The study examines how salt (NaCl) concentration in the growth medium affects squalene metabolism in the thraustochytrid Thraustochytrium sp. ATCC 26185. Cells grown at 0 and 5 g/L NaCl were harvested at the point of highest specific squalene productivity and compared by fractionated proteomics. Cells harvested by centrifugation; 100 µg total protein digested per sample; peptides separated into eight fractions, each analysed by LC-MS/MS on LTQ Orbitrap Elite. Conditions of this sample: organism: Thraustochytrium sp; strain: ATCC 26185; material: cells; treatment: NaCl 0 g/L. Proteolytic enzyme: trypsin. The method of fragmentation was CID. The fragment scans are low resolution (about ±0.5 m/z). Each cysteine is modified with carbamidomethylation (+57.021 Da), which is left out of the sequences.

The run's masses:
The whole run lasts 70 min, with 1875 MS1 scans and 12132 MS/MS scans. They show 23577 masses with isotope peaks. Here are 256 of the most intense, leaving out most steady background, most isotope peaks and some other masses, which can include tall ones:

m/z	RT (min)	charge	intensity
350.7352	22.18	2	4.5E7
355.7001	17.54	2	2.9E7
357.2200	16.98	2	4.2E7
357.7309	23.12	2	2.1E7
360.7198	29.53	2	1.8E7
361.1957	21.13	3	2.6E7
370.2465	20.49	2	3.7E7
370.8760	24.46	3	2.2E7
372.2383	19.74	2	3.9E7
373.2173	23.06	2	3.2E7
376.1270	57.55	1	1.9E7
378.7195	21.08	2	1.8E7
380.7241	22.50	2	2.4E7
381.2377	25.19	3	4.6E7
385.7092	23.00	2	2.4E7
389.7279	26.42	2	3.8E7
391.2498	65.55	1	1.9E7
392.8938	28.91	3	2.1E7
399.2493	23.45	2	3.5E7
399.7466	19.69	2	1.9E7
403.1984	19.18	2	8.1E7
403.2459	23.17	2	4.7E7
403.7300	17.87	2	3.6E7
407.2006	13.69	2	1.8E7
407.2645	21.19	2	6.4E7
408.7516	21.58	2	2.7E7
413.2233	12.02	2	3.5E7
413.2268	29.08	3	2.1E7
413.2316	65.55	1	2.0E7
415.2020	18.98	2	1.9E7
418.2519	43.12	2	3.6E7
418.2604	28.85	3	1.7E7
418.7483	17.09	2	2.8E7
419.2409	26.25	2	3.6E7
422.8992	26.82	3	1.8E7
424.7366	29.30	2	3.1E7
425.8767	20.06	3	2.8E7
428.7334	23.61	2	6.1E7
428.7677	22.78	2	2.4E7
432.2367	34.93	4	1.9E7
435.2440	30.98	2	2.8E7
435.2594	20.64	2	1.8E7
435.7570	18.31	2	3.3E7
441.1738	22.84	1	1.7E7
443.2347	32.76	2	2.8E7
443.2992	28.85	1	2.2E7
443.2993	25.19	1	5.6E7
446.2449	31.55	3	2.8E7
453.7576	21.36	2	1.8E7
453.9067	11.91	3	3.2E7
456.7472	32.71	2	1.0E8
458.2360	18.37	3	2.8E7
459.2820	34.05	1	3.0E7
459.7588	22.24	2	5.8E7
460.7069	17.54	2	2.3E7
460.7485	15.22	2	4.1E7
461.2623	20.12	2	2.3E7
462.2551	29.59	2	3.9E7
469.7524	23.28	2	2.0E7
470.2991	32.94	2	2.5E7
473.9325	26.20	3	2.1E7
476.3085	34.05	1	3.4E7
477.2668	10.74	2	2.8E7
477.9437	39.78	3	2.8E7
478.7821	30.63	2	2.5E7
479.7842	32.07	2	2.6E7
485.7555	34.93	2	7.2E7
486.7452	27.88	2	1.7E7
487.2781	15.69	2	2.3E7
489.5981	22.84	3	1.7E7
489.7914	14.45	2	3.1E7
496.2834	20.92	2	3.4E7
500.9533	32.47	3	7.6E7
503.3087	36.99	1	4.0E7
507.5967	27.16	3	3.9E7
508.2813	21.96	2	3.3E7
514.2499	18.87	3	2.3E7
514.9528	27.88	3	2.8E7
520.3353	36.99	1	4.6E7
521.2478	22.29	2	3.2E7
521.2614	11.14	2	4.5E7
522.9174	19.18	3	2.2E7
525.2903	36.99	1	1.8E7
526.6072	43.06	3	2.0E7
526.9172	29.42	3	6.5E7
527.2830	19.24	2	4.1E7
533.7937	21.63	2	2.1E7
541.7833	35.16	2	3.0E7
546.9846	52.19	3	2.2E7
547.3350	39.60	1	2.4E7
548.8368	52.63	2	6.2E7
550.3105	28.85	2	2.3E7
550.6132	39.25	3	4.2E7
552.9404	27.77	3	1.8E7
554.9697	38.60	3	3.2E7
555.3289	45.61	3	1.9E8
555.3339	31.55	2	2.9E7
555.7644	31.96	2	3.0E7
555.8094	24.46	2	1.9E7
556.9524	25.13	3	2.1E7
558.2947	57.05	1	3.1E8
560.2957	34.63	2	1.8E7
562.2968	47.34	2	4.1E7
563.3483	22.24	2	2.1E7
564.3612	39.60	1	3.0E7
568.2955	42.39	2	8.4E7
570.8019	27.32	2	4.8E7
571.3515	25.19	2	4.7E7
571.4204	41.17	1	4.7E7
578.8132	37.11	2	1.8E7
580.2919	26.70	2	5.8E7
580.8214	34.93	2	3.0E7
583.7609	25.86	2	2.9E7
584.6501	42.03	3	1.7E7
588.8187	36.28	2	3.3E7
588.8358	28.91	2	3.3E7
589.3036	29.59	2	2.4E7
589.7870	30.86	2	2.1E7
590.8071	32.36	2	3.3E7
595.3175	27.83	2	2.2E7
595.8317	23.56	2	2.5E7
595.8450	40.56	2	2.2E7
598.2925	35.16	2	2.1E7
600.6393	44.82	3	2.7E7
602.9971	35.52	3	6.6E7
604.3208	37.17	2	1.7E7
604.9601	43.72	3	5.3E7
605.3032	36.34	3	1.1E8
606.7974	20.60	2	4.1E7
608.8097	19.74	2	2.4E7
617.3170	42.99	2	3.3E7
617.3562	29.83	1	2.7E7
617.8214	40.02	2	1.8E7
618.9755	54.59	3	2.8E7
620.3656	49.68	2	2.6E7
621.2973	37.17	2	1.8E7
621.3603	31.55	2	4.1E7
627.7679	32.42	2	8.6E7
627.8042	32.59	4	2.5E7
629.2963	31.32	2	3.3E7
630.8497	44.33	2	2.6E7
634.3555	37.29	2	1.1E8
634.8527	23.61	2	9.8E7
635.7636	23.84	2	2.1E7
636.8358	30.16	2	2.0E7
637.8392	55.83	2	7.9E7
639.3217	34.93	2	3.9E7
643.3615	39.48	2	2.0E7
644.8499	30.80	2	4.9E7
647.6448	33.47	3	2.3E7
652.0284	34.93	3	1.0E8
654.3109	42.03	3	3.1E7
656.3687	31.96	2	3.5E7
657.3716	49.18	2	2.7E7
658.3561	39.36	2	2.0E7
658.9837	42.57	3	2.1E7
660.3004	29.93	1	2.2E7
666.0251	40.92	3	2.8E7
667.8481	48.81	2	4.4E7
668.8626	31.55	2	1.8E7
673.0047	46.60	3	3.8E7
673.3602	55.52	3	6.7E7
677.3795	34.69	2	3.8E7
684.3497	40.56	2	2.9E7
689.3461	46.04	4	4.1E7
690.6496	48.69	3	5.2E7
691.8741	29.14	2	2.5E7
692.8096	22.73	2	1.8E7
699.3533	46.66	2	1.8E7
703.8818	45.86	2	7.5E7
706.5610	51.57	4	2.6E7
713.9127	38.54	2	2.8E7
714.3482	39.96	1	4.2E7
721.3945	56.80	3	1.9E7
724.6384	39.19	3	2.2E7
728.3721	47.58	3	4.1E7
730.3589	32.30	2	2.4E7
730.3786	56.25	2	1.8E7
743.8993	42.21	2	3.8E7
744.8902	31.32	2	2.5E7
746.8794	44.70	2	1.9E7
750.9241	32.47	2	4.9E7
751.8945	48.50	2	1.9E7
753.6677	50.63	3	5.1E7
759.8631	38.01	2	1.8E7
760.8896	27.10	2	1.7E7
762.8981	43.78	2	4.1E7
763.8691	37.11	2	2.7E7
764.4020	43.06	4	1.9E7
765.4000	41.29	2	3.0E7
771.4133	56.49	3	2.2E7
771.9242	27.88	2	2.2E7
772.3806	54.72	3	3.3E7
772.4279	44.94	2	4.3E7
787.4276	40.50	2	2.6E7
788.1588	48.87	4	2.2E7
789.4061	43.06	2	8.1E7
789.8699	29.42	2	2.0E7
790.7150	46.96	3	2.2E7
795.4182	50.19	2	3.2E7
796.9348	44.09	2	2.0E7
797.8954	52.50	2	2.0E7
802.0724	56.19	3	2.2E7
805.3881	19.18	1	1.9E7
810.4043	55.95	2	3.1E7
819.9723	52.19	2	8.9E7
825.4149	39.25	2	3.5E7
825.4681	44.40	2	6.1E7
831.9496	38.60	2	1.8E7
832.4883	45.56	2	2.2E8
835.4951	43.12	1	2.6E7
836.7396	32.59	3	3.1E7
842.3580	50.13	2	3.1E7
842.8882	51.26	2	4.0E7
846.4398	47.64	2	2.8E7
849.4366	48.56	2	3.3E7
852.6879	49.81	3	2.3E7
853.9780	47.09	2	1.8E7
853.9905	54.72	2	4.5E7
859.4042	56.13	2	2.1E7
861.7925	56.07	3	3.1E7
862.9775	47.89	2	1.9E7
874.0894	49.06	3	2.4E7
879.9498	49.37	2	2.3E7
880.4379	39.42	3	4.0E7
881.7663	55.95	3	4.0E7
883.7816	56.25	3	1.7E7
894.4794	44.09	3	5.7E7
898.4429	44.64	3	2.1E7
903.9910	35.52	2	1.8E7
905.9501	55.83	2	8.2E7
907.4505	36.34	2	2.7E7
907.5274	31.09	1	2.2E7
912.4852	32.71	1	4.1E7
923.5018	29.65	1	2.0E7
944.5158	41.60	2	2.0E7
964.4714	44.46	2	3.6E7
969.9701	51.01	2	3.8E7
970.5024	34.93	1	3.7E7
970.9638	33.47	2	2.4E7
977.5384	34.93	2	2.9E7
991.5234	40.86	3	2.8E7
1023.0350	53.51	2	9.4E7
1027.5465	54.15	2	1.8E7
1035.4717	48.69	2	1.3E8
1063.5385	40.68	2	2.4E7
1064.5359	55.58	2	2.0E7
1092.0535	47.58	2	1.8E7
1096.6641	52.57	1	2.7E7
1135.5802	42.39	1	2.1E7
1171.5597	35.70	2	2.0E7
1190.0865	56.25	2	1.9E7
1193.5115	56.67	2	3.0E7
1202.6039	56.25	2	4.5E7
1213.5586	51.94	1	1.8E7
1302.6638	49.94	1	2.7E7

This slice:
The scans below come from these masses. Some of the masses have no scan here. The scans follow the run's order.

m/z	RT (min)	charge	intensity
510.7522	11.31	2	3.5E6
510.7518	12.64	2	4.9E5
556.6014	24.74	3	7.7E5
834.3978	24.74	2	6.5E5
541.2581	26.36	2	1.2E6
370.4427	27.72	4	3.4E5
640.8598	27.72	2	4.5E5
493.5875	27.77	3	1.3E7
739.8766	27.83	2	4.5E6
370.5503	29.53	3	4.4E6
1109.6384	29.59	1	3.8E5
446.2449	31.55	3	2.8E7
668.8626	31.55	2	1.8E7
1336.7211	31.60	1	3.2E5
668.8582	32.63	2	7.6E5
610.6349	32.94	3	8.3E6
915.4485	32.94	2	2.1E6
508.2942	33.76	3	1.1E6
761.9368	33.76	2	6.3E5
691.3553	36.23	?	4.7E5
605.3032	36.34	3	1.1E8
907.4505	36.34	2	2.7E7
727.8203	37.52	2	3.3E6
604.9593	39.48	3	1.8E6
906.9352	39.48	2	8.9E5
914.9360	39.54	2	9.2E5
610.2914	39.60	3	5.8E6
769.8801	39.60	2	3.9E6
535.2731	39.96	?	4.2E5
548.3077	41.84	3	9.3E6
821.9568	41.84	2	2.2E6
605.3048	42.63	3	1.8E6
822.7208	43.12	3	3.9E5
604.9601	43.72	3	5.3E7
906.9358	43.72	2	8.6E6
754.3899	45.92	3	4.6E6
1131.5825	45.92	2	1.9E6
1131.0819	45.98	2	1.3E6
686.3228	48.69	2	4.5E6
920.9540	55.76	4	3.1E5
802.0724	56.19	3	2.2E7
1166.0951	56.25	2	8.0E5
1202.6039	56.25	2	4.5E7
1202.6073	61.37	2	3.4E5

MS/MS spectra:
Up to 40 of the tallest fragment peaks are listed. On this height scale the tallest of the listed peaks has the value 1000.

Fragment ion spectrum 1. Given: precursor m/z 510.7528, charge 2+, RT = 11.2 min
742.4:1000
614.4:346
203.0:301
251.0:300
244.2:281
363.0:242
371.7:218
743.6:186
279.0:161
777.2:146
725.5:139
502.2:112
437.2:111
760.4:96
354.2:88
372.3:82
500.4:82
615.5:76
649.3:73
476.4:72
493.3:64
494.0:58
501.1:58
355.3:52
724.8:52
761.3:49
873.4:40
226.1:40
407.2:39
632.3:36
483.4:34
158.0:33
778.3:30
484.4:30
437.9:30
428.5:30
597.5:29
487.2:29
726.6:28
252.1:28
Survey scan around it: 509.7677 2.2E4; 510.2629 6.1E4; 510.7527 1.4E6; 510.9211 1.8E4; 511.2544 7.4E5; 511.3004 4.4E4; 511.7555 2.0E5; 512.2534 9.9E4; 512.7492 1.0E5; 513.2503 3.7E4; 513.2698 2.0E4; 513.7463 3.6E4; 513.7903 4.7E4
Peak assignments: y2 +PK = 244.2, y3 +Q = 372.3, y4 +Q = 500.4, y5 +N = 614.4, y6 +Q = 742.4, y6²⁺ = 371.7, y7 +M = 873.4, y7²⁺ = 437.2, b2 +FM = 279.0, b3 +Q = 407.2, b5 +NQ = 649.3, b6 +Q = 777.2, y2-H2O = 226.1, y3-H2O = 354.2, y6-NH3 = 725.5, b5-NH3 = 632.3, b6-NH3 = 760.4, a2 = 251.0, a4 = 493.3, y5 isotope = 615.5, y6-NH3 isotope = 726.6, y6 isotope = 743.6, b6-NH3 isotope = 761.3, b6 isotope = 778.3
Top hit: FMQNQQPK [0.99]

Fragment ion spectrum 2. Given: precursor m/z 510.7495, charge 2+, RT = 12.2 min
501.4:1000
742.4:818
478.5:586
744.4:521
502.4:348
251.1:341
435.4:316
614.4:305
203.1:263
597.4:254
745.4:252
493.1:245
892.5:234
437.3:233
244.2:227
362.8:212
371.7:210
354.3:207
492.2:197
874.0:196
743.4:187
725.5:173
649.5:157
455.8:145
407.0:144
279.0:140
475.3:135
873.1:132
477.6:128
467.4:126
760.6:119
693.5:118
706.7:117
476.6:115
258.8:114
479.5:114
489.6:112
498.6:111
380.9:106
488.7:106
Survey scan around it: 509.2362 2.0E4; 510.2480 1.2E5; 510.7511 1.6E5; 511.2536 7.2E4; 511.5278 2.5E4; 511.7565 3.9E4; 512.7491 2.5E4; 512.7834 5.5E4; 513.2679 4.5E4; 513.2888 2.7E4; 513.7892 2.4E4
The same precursor as scan 1. Shared peaks include scan 1's b2, b3, b5, y2, y5, y6 and y7²⁺.
Peak assignments: y2 +PK = 244.2, y5 +NQQ = 614.4, y6 +Q = 742.4, y7²⁺ +M = 437.3, b2 +FM = 279.0, b3 +Q = 407.0, b5 +NQ = 649.5, y3-H2O = 354.3, y5-NH3 = 597.4, a2 = 251.1, prec-H2O²⁺ = 501.4, y6 isotope = 743.4
Top hit: FMQNQQPK [0.99]

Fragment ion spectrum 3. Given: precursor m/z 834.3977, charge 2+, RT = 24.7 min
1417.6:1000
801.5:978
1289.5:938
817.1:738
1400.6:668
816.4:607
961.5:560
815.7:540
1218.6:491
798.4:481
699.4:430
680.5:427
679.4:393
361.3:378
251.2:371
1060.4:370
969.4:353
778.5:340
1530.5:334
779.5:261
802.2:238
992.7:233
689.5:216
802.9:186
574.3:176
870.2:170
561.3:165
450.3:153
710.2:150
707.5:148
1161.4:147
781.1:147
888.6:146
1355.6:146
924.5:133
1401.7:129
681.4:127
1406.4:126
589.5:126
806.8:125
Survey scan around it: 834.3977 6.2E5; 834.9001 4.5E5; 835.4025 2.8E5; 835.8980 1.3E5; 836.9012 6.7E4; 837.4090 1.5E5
Peak assignments: y5 = 699.4, y6 +V = 798.4, y7 +Y = 961.5, y8 +V = 1060.4, y9 +T = 1161.4, y10 +G = 1218.6, y11 +A = 1289.5, y12 +Q = 1417.6, y13 +L = 1530.5, b2 +HL = 251.2, b4 +QA = 450.3, b7 +GTV = 707.5, b8 +Y = 870.2, b9 +V = 969.4, b3-H2O = 361.3, b7-H2O = 689.5
Top hit: HLQAGTVYVNCYDK [0.99]

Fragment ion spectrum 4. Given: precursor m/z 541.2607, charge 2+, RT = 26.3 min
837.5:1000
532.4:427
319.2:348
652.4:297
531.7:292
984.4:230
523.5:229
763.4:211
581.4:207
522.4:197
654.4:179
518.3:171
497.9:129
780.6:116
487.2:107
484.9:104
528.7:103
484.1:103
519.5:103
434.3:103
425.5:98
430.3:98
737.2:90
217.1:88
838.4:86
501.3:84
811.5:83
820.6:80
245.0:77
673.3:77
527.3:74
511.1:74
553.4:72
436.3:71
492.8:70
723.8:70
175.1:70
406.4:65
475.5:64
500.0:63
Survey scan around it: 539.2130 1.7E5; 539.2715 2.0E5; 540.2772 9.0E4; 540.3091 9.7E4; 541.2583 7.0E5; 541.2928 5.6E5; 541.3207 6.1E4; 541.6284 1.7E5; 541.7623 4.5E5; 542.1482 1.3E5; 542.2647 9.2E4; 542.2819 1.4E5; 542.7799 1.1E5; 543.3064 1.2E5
Peak assignments: y1 +R = 175.1, y3 +GS = 319.2, y4 +D = 434.3, y5 +F = 581.4, y6 +A = 652.4, y7 +Q = 780.6, y8 +G = 837.5, y9 +F = 984.4, y9²⁺ = 492.8, b4 = 430.3, b5 +A = 501.3, b7 +FD = 763.4, a2 = 217.1, prec-H2O²⁺ = 532.4, y8 isotope = 838.4
Top hit: PFGQAFDGSR [0.99]

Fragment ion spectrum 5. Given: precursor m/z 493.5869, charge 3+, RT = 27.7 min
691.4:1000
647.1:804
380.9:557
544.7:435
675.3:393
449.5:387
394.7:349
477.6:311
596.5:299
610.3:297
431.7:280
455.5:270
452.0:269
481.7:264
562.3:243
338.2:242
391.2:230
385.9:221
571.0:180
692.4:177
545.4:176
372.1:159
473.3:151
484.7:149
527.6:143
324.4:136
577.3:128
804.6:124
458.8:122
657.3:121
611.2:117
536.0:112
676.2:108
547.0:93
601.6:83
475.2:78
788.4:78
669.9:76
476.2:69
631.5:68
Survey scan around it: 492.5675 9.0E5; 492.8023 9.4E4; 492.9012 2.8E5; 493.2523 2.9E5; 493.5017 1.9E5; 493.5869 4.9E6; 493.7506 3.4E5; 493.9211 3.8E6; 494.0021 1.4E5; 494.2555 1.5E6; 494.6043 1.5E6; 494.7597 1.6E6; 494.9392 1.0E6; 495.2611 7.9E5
Peak assignments: y3 +MLK = 391.2, y5 +AD = 577.3, y6 +N = 691.4, y7 +I = 804.6, y9²⁺ +HL = 527.6, y10²⁺ +H = 596.5, y11²⁺ +T = 647.1, y11³⁺ = 431.7, y12³⁺ +A = 455.5, b5 = 562.3, b6 +L = 675.3, b6²⁺ = 338.2, b7 +I = 788.4, b7²⁺ = 394.7, b8²⁺ +N = 452.0, b10²⁺ +AD = 544.7, b11²⁺ +M = 610.3, b7-H2O²⁺ = 385.9, b6 isotope = 676.2, y6 isotope = 692.4
Top hit: DATHHLINADMLK [0.99]

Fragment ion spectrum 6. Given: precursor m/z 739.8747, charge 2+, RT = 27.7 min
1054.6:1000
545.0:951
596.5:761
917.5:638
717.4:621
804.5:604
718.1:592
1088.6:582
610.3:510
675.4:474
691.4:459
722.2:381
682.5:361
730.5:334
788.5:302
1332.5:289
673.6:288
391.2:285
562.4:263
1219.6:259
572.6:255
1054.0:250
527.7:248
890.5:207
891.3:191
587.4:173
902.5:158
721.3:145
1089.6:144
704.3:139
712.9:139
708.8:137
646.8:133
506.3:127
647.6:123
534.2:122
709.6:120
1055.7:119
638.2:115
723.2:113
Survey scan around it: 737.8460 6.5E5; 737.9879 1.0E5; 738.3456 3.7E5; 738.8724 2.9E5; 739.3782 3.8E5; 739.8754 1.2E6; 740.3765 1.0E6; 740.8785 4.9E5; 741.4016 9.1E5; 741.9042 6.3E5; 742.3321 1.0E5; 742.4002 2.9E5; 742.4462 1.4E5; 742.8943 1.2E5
The same neutral mass as scan 5, in a different charge state and at about the same time. Shared peaks include that scan's b7, b10²⁺, b11²⁺, y3, y6, y7, y10²⁺ and y11²⁺.
Peak assignments: y3 +MLK = 391.2, y4 +D = 506.3, y6 +NA = 691.4, y7 +I = 804.5, y8 +L = 917.5, y9 +H = 1054.6, y10²⁺ +H = 596.5, y11²⁺ +T = 646.8, y12²⁺ +A = 682.5, b5 = 562.4, b6 +L = 675.4, b7 +I = 788.5, b8 +N = 902.5, b10 +AD = 1088.6, b10²⁺ = 545.0, b11 +M = 1219.6, b11²⁺ = 610.3, y10-H2O²⁺ = 587.4, y12-H2O²⁺ = 673.6, prec-H2O²⁺ = 730.5, y9 isotope = 1055.7, b10 isotope = 1089.6
Top hit: DATHHLINADMLK [0.99]

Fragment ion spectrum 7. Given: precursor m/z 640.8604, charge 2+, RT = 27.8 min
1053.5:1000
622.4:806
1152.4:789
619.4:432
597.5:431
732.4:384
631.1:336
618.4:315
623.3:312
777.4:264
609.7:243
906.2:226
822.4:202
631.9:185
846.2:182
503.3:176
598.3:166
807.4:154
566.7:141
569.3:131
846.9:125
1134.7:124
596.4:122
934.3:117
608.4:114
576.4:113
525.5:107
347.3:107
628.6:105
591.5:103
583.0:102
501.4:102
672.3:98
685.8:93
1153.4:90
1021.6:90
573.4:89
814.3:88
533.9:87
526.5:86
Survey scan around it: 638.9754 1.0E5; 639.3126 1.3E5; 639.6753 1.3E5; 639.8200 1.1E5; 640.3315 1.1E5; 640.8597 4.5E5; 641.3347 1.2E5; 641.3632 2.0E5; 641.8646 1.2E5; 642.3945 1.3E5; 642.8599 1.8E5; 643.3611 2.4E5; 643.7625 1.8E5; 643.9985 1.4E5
Peak assignments: y7 = 777.4, y8 +E = 906.2, y9 +F = 1053.5, y10 +V = 1152.4, b8 = 934.3, b9 +S = 1021.6, y6-H2O = 672.3, y3 or a3 = 347.3, y10 isotope = 1153.4
Top hit: KVFESTLESIK [0.99]

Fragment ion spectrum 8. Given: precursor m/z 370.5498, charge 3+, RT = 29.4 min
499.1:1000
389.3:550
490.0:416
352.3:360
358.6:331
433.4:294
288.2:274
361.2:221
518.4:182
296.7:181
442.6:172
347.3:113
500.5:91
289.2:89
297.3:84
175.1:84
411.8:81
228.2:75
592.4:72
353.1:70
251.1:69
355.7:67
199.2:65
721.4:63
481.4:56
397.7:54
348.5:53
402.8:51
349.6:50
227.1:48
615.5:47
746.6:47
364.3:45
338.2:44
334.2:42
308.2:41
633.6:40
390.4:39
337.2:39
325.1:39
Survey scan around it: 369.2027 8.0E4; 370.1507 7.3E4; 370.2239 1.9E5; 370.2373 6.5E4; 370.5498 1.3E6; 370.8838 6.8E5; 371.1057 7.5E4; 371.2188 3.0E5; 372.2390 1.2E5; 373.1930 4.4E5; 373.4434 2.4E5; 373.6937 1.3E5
Peak assignments: y1 +R = 175.1, y2 +L = 288.2, y3 +T = 389.3, y4 +E = 518.4, y7²⁺ +HLD = 442.6, y8²⁺ +L = 499.1, b2 +LL = 227.1, b3 +H = 364.3, b5 +LD = 592.4, b5²⁺ = 296.7, b6 +E = 721.4, b6²⁺ = 361.2, b7²⁺ +T = 411.8, y7-H2O²⁺ = 433.4, y8-H2O²⁺ = 490.0, b3-NH3 = 347.3, b6-H2O²⁺ = 352.3, b7-H2O²⁺ = 402.8, a2 = 199.2, y3 isotope = 390.4
Top hit: LLHLDETLR [0.99]

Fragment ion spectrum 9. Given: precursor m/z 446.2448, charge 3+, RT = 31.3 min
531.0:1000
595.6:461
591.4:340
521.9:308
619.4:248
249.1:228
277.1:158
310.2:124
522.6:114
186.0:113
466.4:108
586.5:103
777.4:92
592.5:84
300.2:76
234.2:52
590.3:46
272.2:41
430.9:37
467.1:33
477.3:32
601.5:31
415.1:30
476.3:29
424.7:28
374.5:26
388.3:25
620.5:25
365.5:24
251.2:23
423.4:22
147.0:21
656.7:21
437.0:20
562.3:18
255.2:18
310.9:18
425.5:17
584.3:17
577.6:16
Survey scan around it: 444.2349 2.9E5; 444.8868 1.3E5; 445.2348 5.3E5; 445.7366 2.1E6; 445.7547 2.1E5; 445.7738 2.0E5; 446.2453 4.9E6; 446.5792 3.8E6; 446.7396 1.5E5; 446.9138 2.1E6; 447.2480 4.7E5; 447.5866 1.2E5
Peak assignments: y1 +K = 147.0, y5 = 619.4, y5²⁺ = 310.2, y6²⁺ +K = 374.5, y7²⁺ +L = 430.9, y8²⁺ +A = 466.4, y9²⁺ +E = 531.0, y10²⁺ +E = 595.6, b2 +FE = 277.1, b4 +EA = 477.3, b5 +L = 590.3, y10-H2O²⁺ = 586.5, b3-H2O = 388.3, a2 = 249.1, y5 isotope = 620.5
Top hit: FEEALKPVFEK [0.99]

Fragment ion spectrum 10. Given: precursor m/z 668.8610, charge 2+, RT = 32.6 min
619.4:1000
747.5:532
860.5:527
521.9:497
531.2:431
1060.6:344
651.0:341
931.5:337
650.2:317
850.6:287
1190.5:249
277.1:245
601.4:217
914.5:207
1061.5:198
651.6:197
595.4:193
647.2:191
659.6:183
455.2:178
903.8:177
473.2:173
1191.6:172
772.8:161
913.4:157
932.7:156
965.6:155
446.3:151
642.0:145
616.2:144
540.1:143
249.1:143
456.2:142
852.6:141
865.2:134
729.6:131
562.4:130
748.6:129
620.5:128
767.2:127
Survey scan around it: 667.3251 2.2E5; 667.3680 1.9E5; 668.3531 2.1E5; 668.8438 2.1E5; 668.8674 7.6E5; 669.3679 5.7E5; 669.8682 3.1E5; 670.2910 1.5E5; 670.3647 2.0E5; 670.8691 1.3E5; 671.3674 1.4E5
The same neutral mass as scan 9, in a different charge state. The peaks in common include that scan's b2, y5 and y10²⁺.
Peak assignments: y5 = 619.4, y6 +K = 747.5, y7 +L = 860.5, y8 +A = 931.5, y9 +E = 1060.6, y10²⁺ +E = 595.4, b2 +FE = 277.1, b8 = 914.5, b10 +FE = 1190.5, a2 = 249.1, y4 or y9-H2O²⁺ = 521.9, y9²⁺ or b9²⁺ = 531.2, y5 isotope = 620.5, y6 isotope = 748.6, y8 isotope = 932.7, b10 isotope = 1191.6
Top hit: FEEALKPVFEK [0.99]

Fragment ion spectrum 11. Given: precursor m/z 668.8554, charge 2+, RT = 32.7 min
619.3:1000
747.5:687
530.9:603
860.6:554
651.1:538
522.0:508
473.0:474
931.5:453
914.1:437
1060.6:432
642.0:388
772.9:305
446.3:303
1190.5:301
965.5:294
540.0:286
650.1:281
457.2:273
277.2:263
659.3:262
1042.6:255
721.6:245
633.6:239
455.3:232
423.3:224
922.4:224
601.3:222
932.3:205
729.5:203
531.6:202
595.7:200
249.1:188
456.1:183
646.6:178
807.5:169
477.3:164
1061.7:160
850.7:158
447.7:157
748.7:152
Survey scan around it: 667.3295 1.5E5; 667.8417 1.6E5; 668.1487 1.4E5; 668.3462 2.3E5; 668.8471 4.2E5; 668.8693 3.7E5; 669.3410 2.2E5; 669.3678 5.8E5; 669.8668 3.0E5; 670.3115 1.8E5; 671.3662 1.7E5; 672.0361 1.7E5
The same precursor as scan 10 and at about the same time. Shared peaks include that scan's b2, b10, y5, y6, y7, y8 and y9.
Peak assignments: y3 +FEK = 423.3, y5 +PV = 619.3, y6 +K = 747.5, y7 +L = 860.6, y8 +A = 931.5, y9 +E = 1060.6, y9²⁺ = 530.9, b2 +FE = 277.2, b4 +EA = 477.3, b10 = 1190.5, y5-H2O = 601.3, y6-H2O = 729.5, y9-H2O = 1042.6, a2 = 249.1, y4 or y9-H2O²⁺ = 522.0, y10²⁺ or b10²⁺ = 595.7, y6 isotope = 748.7, y8 isotope = 932.3
Top hit: FEEALKPVFEK [0.90]

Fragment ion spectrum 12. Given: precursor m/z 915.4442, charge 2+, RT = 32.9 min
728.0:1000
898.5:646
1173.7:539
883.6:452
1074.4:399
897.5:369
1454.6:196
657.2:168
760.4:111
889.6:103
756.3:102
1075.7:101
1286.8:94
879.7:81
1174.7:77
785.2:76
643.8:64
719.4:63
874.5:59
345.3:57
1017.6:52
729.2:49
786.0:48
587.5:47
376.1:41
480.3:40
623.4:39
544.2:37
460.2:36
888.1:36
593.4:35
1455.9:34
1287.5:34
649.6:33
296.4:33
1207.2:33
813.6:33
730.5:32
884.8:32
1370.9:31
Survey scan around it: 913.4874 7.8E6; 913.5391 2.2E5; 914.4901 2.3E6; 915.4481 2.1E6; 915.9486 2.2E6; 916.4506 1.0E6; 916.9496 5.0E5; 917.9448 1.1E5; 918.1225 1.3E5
Peak assignments: y3 +VAR = 345.3, y4 +D = 460.2, y5 +Y = 623.4, y6 +H = 760.4, y7 +E = 889.6, y8 +Q = 1017.6, y9 +G = 1074.4, y10 +V = 1173.7, y10²⁺ = 587.5, y11 +I = 1286.8, y11²⁺ = 643.8, y13 +PA = 1454.6, y13²⁺ = 728.0, b3 +M[+15.9949]LD = 376.1, b5 +PA = 544.2, b6 +I = 657.2, b7 +V = 756.3, b8 +G = 813.6, b12 = 1370.9, y10 isotope = 1174.7
Top hit: M[+15.9949]LDPAIVGQEHYDVAR [0.99]

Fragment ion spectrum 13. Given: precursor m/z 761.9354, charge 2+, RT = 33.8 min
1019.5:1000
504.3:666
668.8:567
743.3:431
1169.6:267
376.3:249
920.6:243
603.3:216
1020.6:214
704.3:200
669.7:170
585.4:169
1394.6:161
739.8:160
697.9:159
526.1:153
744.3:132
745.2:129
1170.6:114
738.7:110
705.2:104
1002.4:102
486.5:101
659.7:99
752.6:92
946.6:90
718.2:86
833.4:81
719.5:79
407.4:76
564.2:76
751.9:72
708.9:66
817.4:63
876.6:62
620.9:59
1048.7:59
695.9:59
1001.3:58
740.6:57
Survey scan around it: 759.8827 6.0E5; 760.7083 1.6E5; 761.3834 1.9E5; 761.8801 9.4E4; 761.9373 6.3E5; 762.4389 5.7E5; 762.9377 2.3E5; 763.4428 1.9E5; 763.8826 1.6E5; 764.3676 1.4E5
Peak assignments: y3 +PYK = 407.4, y4 +P = 504.3, y5 +V = 603.3, y10 = 1169.6, y11²⁺ +A = 620.9, y13 +GP = 1394.6, y13²⁺ = 697.9, b6 = 564.2, b9 +NLE = 920.6, b10 +V = 1019.5, b10-NH3 = 1002.4, y10²⁺ or y5-H2O = 585.4, prec-H2O²⁺ = 752.6, b10 isotope = 1020.6, y10 isotope = 1170.6
Top hit: KGPAPLNLEVPPYK [0.99]

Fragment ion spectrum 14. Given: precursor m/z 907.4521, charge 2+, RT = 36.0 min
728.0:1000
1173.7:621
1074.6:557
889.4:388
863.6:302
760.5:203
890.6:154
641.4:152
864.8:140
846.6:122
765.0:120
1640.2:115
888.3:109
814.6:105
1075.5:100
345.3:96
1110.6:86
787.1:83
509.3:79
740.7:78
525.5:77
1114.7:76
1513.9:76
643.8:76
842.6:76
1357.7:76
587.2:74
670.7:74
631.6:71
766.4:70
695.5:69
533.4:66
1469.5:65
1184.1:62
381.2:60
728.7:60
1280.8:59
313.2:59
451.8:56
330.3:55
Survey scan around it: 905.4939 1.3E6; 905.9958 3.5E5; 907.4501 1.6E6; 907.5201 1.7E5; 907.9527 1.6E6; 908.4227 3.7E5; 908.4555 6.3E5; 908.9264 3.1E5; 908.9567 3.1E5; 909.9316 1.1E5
Compared with scan 12, this peptide measures about 15.98 Da lighter. Recurring here: scan 12's y3, y6, y7, y9, y10, y11²⁺ and y13²⁺. Shifted by that mass: that scan's b6 to 641.4.
Peak assignments: y3 +VAR = 345.3, y6 +HYD = 760.5, y7 +E = 889.4, y8²⁺ +Q = 509.3, y9 +G = 1074.6, y10 +V = 1173.7, y11²⁺ +I = 643.8, y12 +A = 1357.7, y13²⁺ +P = 728.0, b6 = 641.4, y7 isotope = 890.6, y9 isotope = 1075.5
Top hit: MLDPAIVGQEHYDVAR [0.99]

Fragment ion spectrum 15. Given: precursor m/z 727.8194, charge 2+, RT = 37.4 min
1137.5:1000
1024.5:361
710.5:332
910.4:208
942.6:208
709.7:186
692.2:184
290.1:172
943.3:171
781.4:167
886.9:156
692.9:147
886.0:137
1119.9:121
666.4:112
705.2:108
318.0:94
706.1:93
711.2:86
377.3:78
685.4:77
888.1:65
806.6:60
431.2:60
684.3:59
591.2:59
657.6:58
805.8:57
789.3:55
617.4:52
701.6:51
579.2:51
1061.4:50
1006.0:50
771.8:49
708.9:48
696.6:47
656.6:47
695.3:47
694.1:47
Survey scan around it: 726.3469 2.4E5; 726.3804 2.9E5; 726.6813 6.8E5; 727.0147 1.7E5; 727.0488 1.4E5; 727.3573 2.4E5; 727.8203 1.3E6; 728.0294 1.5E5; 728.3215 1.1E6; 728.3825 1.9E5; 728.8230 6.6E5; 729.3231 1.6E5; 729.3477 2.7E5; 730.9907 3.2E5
Peak assignments: y3 +TEK = 377.3, y5 +MA = 579.2, y6 +S = 666.4, y7 +D = 781.4, y8 +E = 910.4, y9 +N = 1024.5, y10 +L = 1137.5, b2 +WM = 318.0, b6 = 789.3, b9-NH3 = 1061.4, a2 = 290.1
Top hit: WMLNEDSMATEK [0.99]

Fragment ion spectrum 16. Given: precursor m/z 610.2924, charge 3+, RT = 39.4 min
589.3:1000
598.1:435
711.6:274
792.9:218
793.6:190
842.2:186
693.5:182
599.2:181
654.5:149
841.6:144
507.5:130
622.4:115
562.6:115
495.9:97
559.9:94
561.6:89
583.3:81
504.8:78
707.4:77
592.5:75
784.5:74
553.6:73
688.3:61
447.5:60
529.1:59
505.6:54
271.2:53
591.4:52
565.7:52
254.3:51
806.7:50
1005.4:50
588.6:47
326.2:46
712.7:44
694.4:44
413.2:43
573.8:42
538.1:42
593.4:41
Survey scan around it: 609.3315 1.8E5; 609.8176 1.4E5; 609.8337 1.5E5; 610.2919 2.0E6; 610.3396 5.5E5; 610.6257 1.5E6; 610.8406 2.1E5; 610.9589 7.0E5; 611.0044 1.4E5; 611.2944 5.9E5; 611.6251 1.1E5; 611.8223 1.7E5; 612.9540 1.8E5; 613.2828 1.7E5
Peak assignments: y4 = 507.5, y4²⁺ = 254.3, y5 +D = 622.4, y6 +A = 693.5, y7 +L = 806.7, y8²⁺ +S = 447.5, y9²⁺ +D = 504.8, y10²⁺ +D = 562.6, y11²⁺ +A = 598.1, y12²⁺ +I = 654.5, y13²⁺ +N = 711.6, y14²⁺ +Y = 792.9, y15²⁺ +P = 841.6, y15³⁺ = 561.6, b15²⁺ = 842.2, y9-H2O²⁺ = 495.9, b10-H2O²⁺ = 559.9, y11-H2O²⁺ or y11-NH3²⁺ = 589.3, y6 isotope = 694.4
Top hit: M[+15.9949]PYNIADDSLADFGRK [0.99]

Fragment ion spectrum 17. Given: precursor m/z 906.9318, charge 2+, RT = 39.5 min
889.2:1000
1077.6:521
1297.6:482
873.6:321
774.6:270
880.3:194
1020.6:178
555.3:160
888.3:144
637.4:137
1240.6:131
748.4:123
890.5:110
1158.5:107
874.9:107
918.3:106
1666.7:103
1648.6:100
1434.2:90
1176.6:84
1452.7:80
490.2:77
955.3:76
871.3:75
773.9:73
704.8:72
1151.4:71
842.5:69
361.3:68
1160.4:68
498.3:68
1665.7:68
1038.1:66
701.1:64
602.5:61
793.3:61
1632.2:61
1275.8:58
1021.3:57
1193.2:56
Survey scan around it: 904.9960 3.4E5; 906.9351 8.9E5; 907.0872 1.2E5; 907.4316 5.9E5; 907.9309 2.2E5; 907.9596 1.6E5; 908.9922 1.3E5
Peak assignments: y3 +TLK = 361.3, y4 +E = 490.2, y5 +F = 637.4, y6 +H = 774.6, y7 +V = 873.6, y8 +F = 1020.6, y9 +G = 1077.6, y10 +Y = 1240.6, y11 +G = 1297.6, y15²⁺ = 842.5, b8 = 793.3, b11 +FVH = 1176.6, b13 +FE = 1452.7, b15 +TL = 1666.7, y15-H2O = 1665.7, b5-H2O = 498.3, b6-H2O = 555.3, b10-H2O = 1021.3, b11-H2O = 1158.5, b15-H2O = 1648.6
Top hit: EGNSQGYGFVHFETLK [0.99]

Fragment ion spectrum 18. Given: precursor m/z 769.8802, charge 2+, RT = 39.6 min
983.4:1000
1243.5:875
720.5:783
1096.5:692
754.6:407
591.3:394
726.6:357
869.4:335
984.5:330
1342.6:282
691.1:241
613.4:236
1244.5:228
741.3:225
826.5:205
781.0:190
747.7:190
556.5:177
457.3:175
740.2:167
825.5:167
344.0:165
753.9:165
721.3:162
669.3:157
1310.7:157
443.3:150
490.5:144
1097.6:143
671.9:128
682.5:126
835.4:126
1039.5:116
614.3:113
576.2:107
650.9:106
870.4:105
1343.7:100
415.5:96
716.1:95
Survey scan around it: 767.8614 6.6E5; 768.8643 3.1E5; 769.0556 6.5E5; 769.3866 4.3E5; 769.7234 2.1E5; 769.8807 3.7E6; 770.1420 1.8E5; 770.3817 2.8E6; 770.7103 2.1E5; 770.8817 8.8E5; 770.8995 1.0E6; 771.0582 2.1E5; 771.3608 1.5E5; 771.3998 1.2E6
Peak assignments: y4 = 490.5, y5 +T = 591.3, y6 +Y = 754.6, y7 +D = 869.4, y8 +N = 983.4, y9 +I = 1096.5, y10 +F = 1243.5, y11 +V = 1342.6, y11²⁺ = 671.9, y12²⁺ +P = 720.5, b4 = 443.3, b5 +I = 556.5, y7 isotope = 870.4, y8 isotope = 984.5, y9 isotope = 1097.6, y10 isotope = 1244.5, y11 isotope = 1343.7
Top hit: VPVFINDYTGEER [0.99]

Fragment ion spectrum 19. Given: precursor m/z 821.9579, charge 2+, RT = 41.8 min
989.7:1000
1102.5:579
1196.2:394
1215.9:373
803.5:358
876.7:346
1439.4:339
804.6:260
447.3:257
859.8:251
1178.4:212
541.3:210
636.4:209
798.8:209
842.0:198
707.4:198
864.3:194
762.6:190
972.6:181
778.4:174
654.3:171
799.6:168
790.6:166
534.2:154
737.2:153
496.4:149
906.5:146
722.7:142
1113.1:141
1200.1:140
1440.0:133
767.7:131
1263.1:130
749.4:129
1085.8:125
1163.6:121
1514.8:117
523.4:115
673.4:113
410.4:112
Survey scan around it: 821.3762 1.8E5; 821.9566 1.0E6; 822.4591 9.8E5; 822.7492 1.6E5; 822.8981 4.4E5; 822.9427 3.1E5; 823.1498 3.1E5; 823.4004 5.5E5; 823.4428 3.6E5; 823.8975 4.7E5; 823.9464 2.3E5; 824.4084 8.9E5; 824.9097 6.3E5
Peak assignments: y4 = 447.3, y7 +SID = 762.6, y8 +N = 876.7, y9 +L = 989.7, y10 +L = 1102.5, y11 +I = 1215.9, y14²⁺ +AGE = 737.2, b6 = 541.3, b7 +L = 654.3, b8 +L = 767.7, b14 = 1440.0, y9-NH3 = 972.6, b5-H2O = 410.4, b6-H2O = 523.4, b7-H2O = 636.4, b8-H2O = 749.4
Top hit: LGAGEILLNSIDKDGK [0.99]

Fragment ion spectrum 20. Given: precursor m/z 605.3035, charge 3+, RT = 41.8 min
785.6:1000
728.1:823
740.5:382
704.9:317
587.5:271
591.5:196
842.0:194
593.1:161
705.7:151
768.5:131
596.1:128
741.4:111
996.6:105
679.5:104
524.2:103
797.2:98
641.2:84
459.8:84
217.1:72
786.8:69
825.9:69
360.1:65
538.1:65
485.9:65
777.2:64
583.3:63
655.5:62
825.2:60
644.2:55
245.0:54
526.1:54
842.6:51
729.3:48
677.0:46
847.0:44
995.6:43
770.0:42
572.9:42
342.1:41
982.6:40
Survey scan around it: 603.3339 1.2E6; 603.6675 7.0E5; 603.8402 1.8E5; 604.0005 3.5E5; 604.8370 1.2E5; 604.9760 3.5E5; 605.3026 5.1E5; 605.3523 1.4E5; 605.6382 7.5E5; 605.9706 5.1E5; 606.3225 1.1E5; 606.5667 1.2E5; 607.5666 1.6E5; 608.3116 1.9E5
Relative to scan 12, the neutral mass is about 15.99 Da lighter. Shared peaks include that scan's y13²⁺. Shifted by that mass: that scan's b3 to 360.1, b6 to 641.2, b7 to 740.5, b8 to 797.2.
Peak assignments: y12²⁺ = 679.5, y13²⁺ +P = 728.1, y14²⁺ +D = 785.6, y14³⁺ = 524.2, y15²⁺ +L = 842.0, b2 +ML = 245.0, b3 +D = 360.1, b6 +PAI = 641.2, b7 +V = 740.5, b8 +G = 797.2, b11²⁺ +QEH = 596.1, b3-H2O = 342.1, a2 = 217.1, y10²⁺ or b11-H2O²⁺ = 587.5, b7 isotope = 741.4
Top hit: MLDPAIVGQEHYDVAR [0.99]

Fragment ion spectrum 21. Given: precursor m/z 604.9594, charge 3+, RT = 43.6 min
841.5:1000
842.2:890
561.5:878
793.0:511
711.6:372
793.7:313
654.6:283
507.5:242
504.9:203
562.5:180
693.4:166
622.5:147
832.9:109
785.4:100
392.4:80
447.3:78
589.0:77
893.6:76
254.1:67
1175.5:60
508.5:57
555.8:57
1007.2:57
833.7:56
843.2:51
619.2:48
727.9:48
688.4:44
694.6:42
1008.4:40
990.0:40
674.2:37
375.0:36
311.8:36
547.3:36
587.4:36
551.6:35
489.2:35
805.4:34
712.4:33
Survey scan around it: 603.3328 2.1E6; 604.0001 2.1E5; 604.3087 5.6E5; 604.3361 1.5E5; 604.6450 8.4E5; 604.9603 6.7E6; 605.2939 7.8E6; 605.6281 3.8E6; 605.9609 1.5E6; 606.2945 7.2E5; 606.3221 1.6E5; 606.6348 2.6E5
Relative to scan 16, the neutral mass is about 16.00 Da lighter. Recurring here: that scan's y5, y6, y8²⁺, y9²⁺, y12²⁺, y13²⁺, y14²⁺ and y15²⁺.
Peak assignments: y4 = 507.5, y5 +D = 622.5, y5²⁺ = 311.8, y6 +A = 693.4, y8 +SL = 893.6, y8²⁺ = 447.3, y9²⁺ +D = 504.9, y12²⁺ +IAD = 654.6, y13²⁺ +N = 711.6, y14²⁺ +Y = 793.0, y15²⁺ +P = 841.5, b3 +MPY = 392.4, b7 = 805.4, y11-H2O²⁺ = 589.0, b11-H2O²⁺ = 587.4, y15-H2O²⁺ or y15-NH3²⁺ = 832.9, y4 isotope = 508.5
Top hit: MPYNIADDSLADFGRK [0.99]

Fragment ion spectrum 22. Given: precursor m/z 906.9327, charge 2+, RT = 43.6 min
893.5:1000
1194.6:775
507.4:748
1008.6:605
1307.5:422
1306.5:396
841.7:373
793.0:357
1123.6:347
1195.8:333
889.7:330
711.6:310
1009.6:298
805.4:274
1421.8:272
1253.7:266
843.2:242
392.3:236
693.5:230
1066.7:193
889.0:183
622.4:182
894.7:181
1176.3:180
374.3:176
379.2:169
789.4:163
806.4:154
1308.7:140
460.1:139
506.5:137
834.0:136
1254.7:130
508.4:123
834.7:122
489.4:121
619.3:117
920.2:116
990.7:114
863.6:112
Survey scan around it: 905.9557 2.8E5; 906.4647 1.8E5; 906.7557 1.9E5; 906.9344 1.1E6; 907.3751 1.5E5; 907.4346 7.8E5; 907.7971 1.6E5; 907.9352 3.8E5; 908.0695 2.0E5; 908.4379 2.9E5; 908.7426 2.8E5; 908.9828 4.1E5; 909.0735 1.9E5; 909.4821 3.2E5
The same neutral mass as scan 21, at another charge and at about the same time. Shared peaks include that scan's b7, y4, y5, y6, y8, y13²⁺, y14²⁺ and y15²⁺.
Peak assignments: y4 = 507.4, y5 +D = 622.4, y6 +A = 693.5, y8 +SL = 893.5, y9 +D = 1008.6, y10 +D = 1123.6, y11 +A = 1194.6, y13 +NI = 1421.8, y13²⁺ = 711.6, y14²⁺ +Y = 793.0, y15²⁺ +P = 841.7, b3 +MPY = 392.3, b4 +N = 506.5, b5 +I = 619.3, b7 +AD = 805.4, b15²⁺ = 834.0, y4-H2O = 489.4, b3-H2O = 374.3, y4 isotope = 508.4, b7 isotope = 806.4, y8 isotope = 894.7, y9 isotope = 1009.6
Top hit: MPYNIADDSLADFGRK [0.99]

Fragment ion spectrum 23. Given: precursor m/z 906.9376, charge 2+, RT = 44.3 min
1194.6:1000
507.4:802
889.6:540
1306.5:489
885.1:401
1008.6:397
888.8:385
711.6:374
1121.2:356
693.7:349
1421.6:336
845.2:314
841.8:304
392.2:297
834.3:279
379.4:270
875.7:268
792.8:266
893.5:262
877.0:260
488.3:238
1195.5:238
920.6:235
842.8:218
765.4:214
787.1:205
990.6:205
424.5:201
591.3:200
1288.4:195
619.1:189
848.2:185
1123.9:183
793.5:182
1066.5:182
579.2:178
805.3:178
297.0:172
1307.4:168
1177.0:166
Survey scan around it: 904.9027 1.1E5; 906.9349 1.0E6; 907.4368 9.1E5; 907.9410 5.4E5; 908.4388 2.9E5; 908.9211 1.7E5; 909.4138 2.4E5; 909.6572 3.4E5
The same neutral mass as scan 21, in a different charge state. The peaks in common include that scan's b3, b7, y4, y6, y8, y13²⁺, y14²⁺ and y15²⁺.
Peak assignments: y4 = 507.4, y6 +AD = 693.7, y8 +SL = 893.5, y9 +D = 1008.6, y11 +AD = 1194.6, y13 +NI = 1421.6, y13²⁺ = 711.6, y14²⁺ +Y = 792.8, y15²⁺ +P = 841.8, b3 +MPY = 392.2, b5 +NI = 619.1, b7 +AD = 805.3, b8 +D = 920.6, b12 = 1306.5, b4-H2O = 488.3, a5 = 591.3, y9-H2O or b9-NH3 = 990.6, y11 isotope = 1195.5, b12 isotope = 1307.4
Top hit: MPYNIADDSLADFGRK [0.99]

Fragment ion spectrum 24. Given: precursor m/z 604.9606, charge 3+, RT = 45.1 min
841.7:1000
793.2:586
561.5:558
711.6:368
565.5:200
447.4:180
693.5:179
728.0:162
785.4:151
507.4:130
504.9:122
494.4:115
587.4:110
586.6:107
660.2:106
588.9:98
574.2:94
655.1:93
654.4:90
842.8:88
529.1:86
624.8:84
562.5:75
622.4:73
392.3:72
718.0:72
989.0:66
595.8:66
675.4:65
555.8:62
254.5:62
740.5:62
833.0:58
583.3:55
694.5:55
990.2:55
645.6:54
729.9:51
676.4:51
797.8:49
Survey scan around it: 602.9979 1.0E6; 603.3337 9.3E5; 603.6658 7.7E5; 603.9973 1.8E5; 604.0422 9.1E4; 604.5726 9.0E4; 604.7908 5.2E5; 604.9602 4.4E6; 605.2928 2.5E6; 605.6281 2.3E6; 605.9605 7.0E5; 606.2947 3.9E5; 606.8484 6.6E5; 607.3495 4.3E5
Same neutral mass as scan 23, in a different charge state. Recurring here: that scan's b3, y4, y6, y13²⁺, y14²⁺ and y15²⁺.
Peak assignments: y4 = 507.4, y4²⁺ = 254.5, y5 +D = 622.4, y6 +A = 693.5, y8²⁺ +SL = 447.4, y13²⁺ = 711.6, y14²⁺ +Y = 793.2, y14³⁺ = 529.1, y15²⁺ +P = 841.7, b3 +MPY = 392.3, y6-H2O = 675.4, y11-H2O²⁺ = 588.9, b11-H2O²⁺ = 587.4, y6 isotope = 694.5
Top hit: MPYNIADDSLADFGRK [0.99]

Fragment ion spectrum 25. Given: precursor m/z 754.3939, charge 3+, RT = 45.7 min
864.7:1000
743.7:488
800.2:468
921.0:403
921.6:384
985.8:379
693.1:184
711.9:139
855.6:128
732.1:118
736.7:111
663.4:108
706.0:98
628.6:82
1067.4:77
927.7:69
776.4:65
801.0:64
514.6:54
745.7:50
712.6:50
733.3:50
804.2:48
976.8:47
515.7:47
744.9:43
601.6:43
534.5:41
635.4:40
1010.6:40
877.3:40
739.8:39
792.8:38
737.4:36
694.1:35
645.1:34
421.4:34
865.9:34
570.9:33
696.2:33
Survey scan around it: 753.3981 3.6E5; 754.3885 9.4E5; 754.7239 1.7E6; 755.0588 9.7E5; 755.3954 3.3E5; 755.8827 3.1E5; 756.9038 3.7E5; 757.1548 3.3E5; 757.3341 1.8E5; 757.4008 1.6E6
Peak assignments: y6 = 745.7, y11²⁺ = 628.6, y12²⁺ +E = 693.1, y13²⁺ +T = 743.7, y14²⁺ +I = 800.2, y15²⁺ +E = 864.7, y16²⁺ +L = 921.0, y17²⁺ +E = 985.8, y18²⁺ +Y = 1067.4, y18³⁺ = 711.9, b4 = 421.4, b5 +L = 534.5, b6 +E = 663.4, b7 +I = 776.4, y15-H2O²⁺ = 855.6
Top hit: AGYELEITEDNAPITMRPLK [0.99]

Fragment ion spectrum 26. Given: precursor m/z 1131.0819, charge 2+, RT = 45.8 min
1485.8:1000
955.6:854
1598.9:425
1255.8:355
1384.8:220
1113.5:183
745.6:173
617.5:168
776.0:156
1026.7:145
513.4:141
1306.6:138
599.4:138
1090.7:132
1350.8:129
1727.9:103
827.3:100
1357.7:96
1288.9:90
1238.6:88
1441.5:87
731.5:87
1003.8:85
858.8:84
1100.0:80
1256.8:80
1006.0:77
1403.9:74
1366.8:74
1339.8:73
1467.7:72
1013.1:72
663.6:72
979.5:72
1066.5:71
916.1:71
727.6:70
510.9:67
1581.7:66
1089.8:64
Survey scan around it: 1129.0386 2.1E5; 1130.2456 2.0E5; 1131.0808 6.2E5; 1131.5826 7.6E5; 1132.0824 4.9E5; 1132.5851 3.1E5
Peak assignments: y4 = 513.4, y6 +TM = 745.6, y7 +I = 858.8, y8 +P = 955.6, y9 +A = 1026.7, y11 +DN = 1255.8, y12 +E = 1384.8, y13 +T = 1485.8, y14 +I = 1598.9, y15 +E = 1727.9, b12 = 1306.6, b13 +P = 1403.9, y11-NH3 = 1238.6, y12-H2O = 1366.8, y13-H2O = 1467.7, y14-NH3 = 1581.7, y11 isotope = 1256.8
Top hit: AGYELEITEDNAPITMRPLK [0.99]

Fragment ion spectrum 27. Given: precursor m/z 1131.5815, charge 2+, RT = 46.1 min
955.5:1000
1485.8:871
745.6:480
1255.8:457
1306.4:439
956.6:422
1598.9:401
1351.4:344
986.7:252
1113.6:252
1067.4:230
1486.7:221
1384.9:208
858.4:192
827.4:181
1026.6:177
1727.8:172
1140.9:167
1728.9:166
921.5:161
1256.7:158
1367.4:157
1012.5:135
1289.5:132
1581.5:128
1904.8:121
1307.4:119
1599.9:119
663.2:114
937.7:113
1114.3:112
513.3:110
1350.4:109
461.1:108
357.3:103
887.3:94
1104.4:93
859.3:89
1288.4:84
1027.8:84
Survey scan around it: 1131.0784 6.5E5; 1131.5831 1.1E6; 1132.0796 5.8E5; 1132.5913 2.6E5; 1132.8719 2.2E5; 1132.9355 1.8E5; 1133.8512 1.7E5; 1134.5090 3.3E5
Peak assignments: y3 +PLK = 357.3, y4 +R = 513.3, y6 +TM = 745.6, y7 +I = 858.4, y8 +P = 955.5, y9 +A = 1026.6, y10 +N = 1140.9, y11 +D = 1255.8, y12 +E = 1384.9, y13 +T = 1485.8, y14 +I = 1598.9, y15 +E = 1727.8, y16²⁺ +L = 921.5, y18²⁺ +YE = 1067.4, b6 = 663.2, b12 = 1306.4, b17 = 1904.8, b12-H2O = 1288.4, b12-NH3 = 1289.5, y8 isotope = 956.6, y11 isotope = 1256.7, b12 isotope = 1307.4, y13 isotope = 1486.7, y14 isotope = 1599.9, y15 isotope = 1728.9
Top hit: AGYELEITEDNAPITMRPLK picked at isotope +1 [0.99]

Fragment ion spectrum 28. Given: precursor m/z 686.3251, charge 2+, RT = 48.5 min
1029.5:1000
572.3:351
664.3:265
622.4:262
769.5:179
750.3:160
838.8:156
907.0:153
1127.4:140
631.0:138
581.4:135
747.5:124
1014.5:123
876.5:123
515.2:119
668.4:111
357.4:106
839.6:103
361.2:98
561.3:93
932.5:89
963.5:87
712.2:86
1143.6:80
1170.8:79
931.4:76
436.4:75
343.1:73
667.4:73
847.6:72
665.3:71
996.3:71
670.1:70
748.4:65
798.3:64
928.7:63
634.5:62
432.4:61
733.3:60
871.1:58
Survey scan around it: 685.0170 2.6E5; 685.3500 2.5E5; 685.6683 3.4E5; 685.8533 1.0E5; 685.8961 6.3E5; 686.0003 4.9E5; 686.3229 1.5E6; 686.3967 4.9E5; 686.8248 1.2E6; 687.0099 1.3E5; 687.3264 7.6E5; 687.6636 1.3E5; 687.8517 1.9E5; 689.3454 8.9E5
Peak assignments: y4 = 436.4, y6 +GE = 622.4, y7 +F = 769.5, y8 +Y = 932.5, y9 +P = 1029.5, y9²⁺ = 515.2, y10 +N = 1143.6, y10²⁺ = 572.3, b6 = 750.3, b6-NH3 = 733.3
Top hit: DLNPYFGEFGGR [0.99]

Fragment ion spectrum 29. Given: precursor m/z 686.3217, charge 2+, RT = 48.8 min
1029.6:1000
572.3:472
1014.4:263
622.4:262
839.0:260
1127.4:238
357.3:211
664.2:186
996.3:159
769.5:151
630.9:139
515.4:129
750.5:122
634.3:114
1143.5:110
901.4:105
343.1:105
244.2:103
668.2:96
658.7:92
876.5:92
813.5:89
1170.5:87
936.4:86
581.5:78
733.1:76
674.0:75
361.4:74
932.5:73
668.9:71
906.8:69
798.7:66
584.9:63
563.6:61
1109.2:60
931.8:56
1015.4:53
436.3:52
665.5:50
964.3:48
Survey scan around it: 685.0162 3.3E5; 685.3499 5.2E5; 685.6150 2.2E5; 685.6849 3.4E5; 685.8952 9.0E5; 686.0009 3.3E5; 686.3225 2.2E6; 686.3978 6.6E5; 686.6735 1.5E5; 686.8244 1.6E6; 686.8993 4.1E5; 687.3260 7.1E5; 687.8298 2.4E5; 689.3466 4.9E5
The same precursor as scan 28 and at about the same time. Recurring here: scan 28's y4, y6, y7, y8, y9, y9²⁺, y10 and y10²⁺.
Peak assignments: y4 = 436.3, y6 +GE = 622.4, y7 +F = 769.5, y8 +Y = 932.5, y9 +P = 1029.6, y9²⁺ = 515.4, y10 +N = 1143.5, y10²⁺ = 572.3, b3 +DLN = 343.1, b6 +PYF = 750.5, b8 +GE = 936.4
Top hit: DLNPYFGEFGGR [0.99]

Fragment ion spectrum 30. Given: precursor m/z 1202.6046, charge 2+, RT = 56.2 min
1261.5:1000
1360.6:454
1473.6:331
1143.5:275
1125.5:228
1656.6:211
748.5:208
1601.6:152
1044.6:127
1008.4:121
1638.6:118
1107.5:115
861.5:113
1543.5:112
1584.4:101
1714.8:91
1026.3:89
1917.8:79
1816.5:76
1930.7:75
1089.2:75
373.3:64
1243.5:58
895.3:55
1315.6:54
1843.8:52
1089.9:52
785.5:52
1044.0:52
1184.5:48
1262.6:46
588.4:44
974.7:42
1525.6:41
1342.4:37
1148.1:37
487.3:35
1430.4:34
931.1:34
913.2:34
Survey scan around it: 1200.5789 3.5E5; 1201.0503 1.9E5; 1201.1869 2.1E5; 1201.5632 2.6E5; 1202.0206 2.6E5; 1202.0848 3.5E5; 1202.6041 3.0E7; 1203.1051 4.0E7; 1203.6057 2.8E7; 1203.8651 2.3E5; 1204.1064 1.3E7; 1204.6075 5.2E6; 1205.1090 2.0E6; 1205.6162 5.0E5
Peak assignments: y3 +PEK = 373.3, y4 +N = 487.3, y5 +T = 588.4, y6 +C = 748.5, y7 +L = 861.5, y9 +DL = 1089.2, y11 +GD = 1261.5, y12 +V = 1360.6, y13 +I = 1473.6, y14 +Q = 1601.6, y15 +L = 1714.8, y16 +E = 1843.8, y17 +S = 1930.7, b10 = 1044.6, b11 +V = 1143.5, b13 +GD = 1315.6, b14 +D = 1430.4, b15 +L = 1543.5, b16 +L = 1656.6, b18 +CT = 1917.8, y11-H2O = 1243.5, y12-H2O = 1342.4, b8-H2O = 785.5, b9-H2O = 913.2, b10-H2O = 1026.3, b11-H2O = 1125.5, b15-H2O = 1525.6, b16-H2O = 1638.6, y11 isotope = 1262.6
Top hit: TTASLSELQIVGDDLLCTNPEK [0.99]

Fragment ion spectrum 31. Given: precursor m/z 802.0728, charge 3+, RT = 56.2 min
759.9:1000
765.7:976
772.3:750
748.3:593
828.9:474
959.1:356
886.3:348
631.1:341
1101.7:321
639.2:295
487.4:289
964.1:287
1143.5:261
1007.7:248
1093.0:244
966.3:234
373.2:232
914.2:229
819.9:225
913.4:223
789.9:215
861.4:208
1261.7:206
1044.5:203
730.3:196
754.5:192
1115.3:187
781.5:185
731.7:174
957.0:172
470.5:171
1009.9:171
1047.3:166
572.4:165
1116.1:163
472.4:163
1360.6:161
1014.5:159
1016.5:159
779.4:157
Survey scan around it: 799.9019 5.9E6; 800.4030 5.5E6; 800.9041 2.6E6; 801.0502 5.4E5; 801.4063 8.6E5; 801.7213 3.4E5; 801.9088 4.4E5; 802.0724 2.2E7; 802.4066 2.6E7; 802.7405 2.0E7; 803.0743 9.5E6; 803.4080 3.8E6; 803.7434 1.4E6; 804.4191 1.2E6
Same neutral mass as scan 30, at another charge and at about the same time. Recurring here: that scan's b10, y3, y6, y7 and y12.
Peak assignments: y3 +PEK = 373.2, y6 +CTN = 748.3, y7 +L = 861.4, y11²⁺ = 631.1, y12 +V = 1360.6, y17²⁺ = 966.3, y20²⁺ +ASL = 1101.7, b10 = 1044.5, b11²⁺ +V = 572.4, b15²⁺ = 772.3, b16²⁺ +L = 828.9, b19²⁺ +CTN = 1016.5, y6-H2O = 730.3, y17-H2O²⁺ = 957.0, b16-H2O²⁺ = 819.9, b19-H2O²⁺ = 1007.7, b9-H2O or y16-H2O²⁺ = 913.4, y20-NH3²⁺ or y20-H2O²⁺ = 1093.0
Top hit: TTASLSELQIVGDDLLCTNPEK [0.90]

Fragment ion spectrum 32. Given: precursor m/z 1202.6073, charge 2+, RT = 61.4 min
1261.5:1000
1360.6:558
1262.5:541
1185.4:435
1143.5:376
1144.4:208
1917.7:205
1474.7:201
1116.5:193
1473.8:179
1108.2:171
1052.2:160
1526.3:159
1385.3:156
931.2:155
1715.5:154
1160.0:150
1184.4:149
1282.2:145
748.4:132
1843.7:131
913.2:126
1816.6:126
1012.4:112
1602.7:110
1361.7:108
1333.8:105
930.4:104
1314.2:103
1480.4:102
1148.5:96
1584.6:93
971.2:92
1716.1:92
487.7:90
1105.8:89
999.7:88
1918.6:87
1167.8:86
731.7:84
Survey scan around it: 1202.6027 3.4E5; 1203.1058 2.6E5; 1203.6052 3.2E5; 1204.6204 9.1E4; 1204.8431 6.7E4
The same precursor as scan 30, but 5 min later. The peaks in common include scan 30's b11, b18, y6, y11, y12, y13 and y16.
Peak assignments: y6 = 748.4, y11 = 1261.5, y12 +V = 1360.6, y13 +I = 1473.8, y16 +ELQ = 1843.7, b9 = 931.2, b11 +IV = 1143.5, b17 = 1816.6, b18 +T = 1917.7, y14-NH3 = 1584.6, b9-H2O = 913.2, b11 isotope = 1144.4, y11 isotope = 1262.5, y12 isotope = 1361.7, y13 isotope = 1474.7, b18 isotope = 1918.6
Top hit: TTASLSELQIVGDDLLCTNPEK [0.90]

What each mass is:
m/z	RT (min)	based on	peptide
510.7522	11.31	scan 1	FMQNQQPK
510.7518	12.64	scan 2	FMQNQQPK
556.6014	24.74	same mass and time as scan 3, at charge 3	HLQAGTVYVNCYDK
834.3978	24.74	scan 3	HLQAGTVYVNCYDK
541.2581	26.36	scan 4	PFGQAFDGSR
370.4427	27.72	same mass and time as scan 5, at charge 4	DATHHLINADMLK
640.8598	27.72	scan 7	KVFESTLESIK
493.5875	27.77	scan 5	DATHHLINADMLK
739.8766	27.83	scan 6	DATHHLINADMLK
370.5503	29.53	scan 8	LLHLDETLR
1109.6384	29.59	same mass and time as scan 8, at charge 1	LLHLDETLR
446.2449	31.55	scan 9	FEEALKPVFEK
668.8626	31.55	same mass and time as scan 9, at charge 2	FEEALKPVFEK
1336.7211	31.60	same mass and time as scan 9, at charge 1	FEEALKPVFEK
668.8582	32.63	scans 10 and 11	FEEALKPVFEK
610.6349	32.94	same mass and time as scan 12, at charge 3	M[+15.9949]LDPAIVGQEHYDVAR
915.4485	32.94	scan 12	M[+15.9949]LDPAIVGQEHYDVAR
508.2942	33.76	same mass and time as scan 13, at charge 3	KGPAPLNLEVPPYK
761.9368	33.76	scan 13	KGPAPLNLEVPPYK
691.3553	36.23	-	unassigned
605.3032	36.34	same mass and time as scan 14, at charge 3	MLDPAIVGQEHYDVAR
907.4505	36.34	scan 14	MLDPAIVGQEHYDVAR
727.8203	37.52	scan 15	WMLNEDSMATEK
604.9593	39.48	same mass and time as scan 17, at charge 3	EGNSQGYGFVHFETLK
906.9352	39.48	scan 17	EGNSQGYGFVHFETLK
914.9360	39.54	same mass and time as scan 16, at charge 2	M[+15.9949]PYNIADDSLADFGRK
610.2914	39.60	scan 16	M[+15.9949]PYNIADDSLADFGRK
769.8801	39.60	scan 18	VPVFINDYTGEER
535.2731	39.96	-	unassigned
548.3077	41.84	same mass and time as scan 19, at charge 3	LGAGEILLNSIDKDGK
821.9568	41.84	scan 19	LGAGEILLNSIDKDGK
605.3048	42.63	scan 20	MLDPAIVGQEHYDVAR
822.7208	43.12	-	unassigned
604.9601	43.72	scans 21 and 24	MPYNIADDSLADFGRK
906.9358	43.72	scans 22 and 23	MPYNIADDSLADFGRK
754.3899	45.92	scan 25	AGYELEITEDNAPITMRPLK
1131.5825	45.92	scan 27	AGYELEITEDNAPITMRPLK picked at isotope +1
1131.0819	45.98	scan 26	AGYELEITEDNAPITMRPLK
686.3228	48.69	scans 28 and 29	DLNPYFGEFGGR
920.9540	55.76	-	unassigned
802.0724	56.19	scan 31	TTASLSELQIVGDDLLCTNPEK
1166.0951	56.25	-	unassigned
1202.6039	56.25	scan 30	TTASLSELQIVGDDLLCTNPEK
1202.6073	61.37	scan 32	TTASLSELQIVGDDLLCTNPEK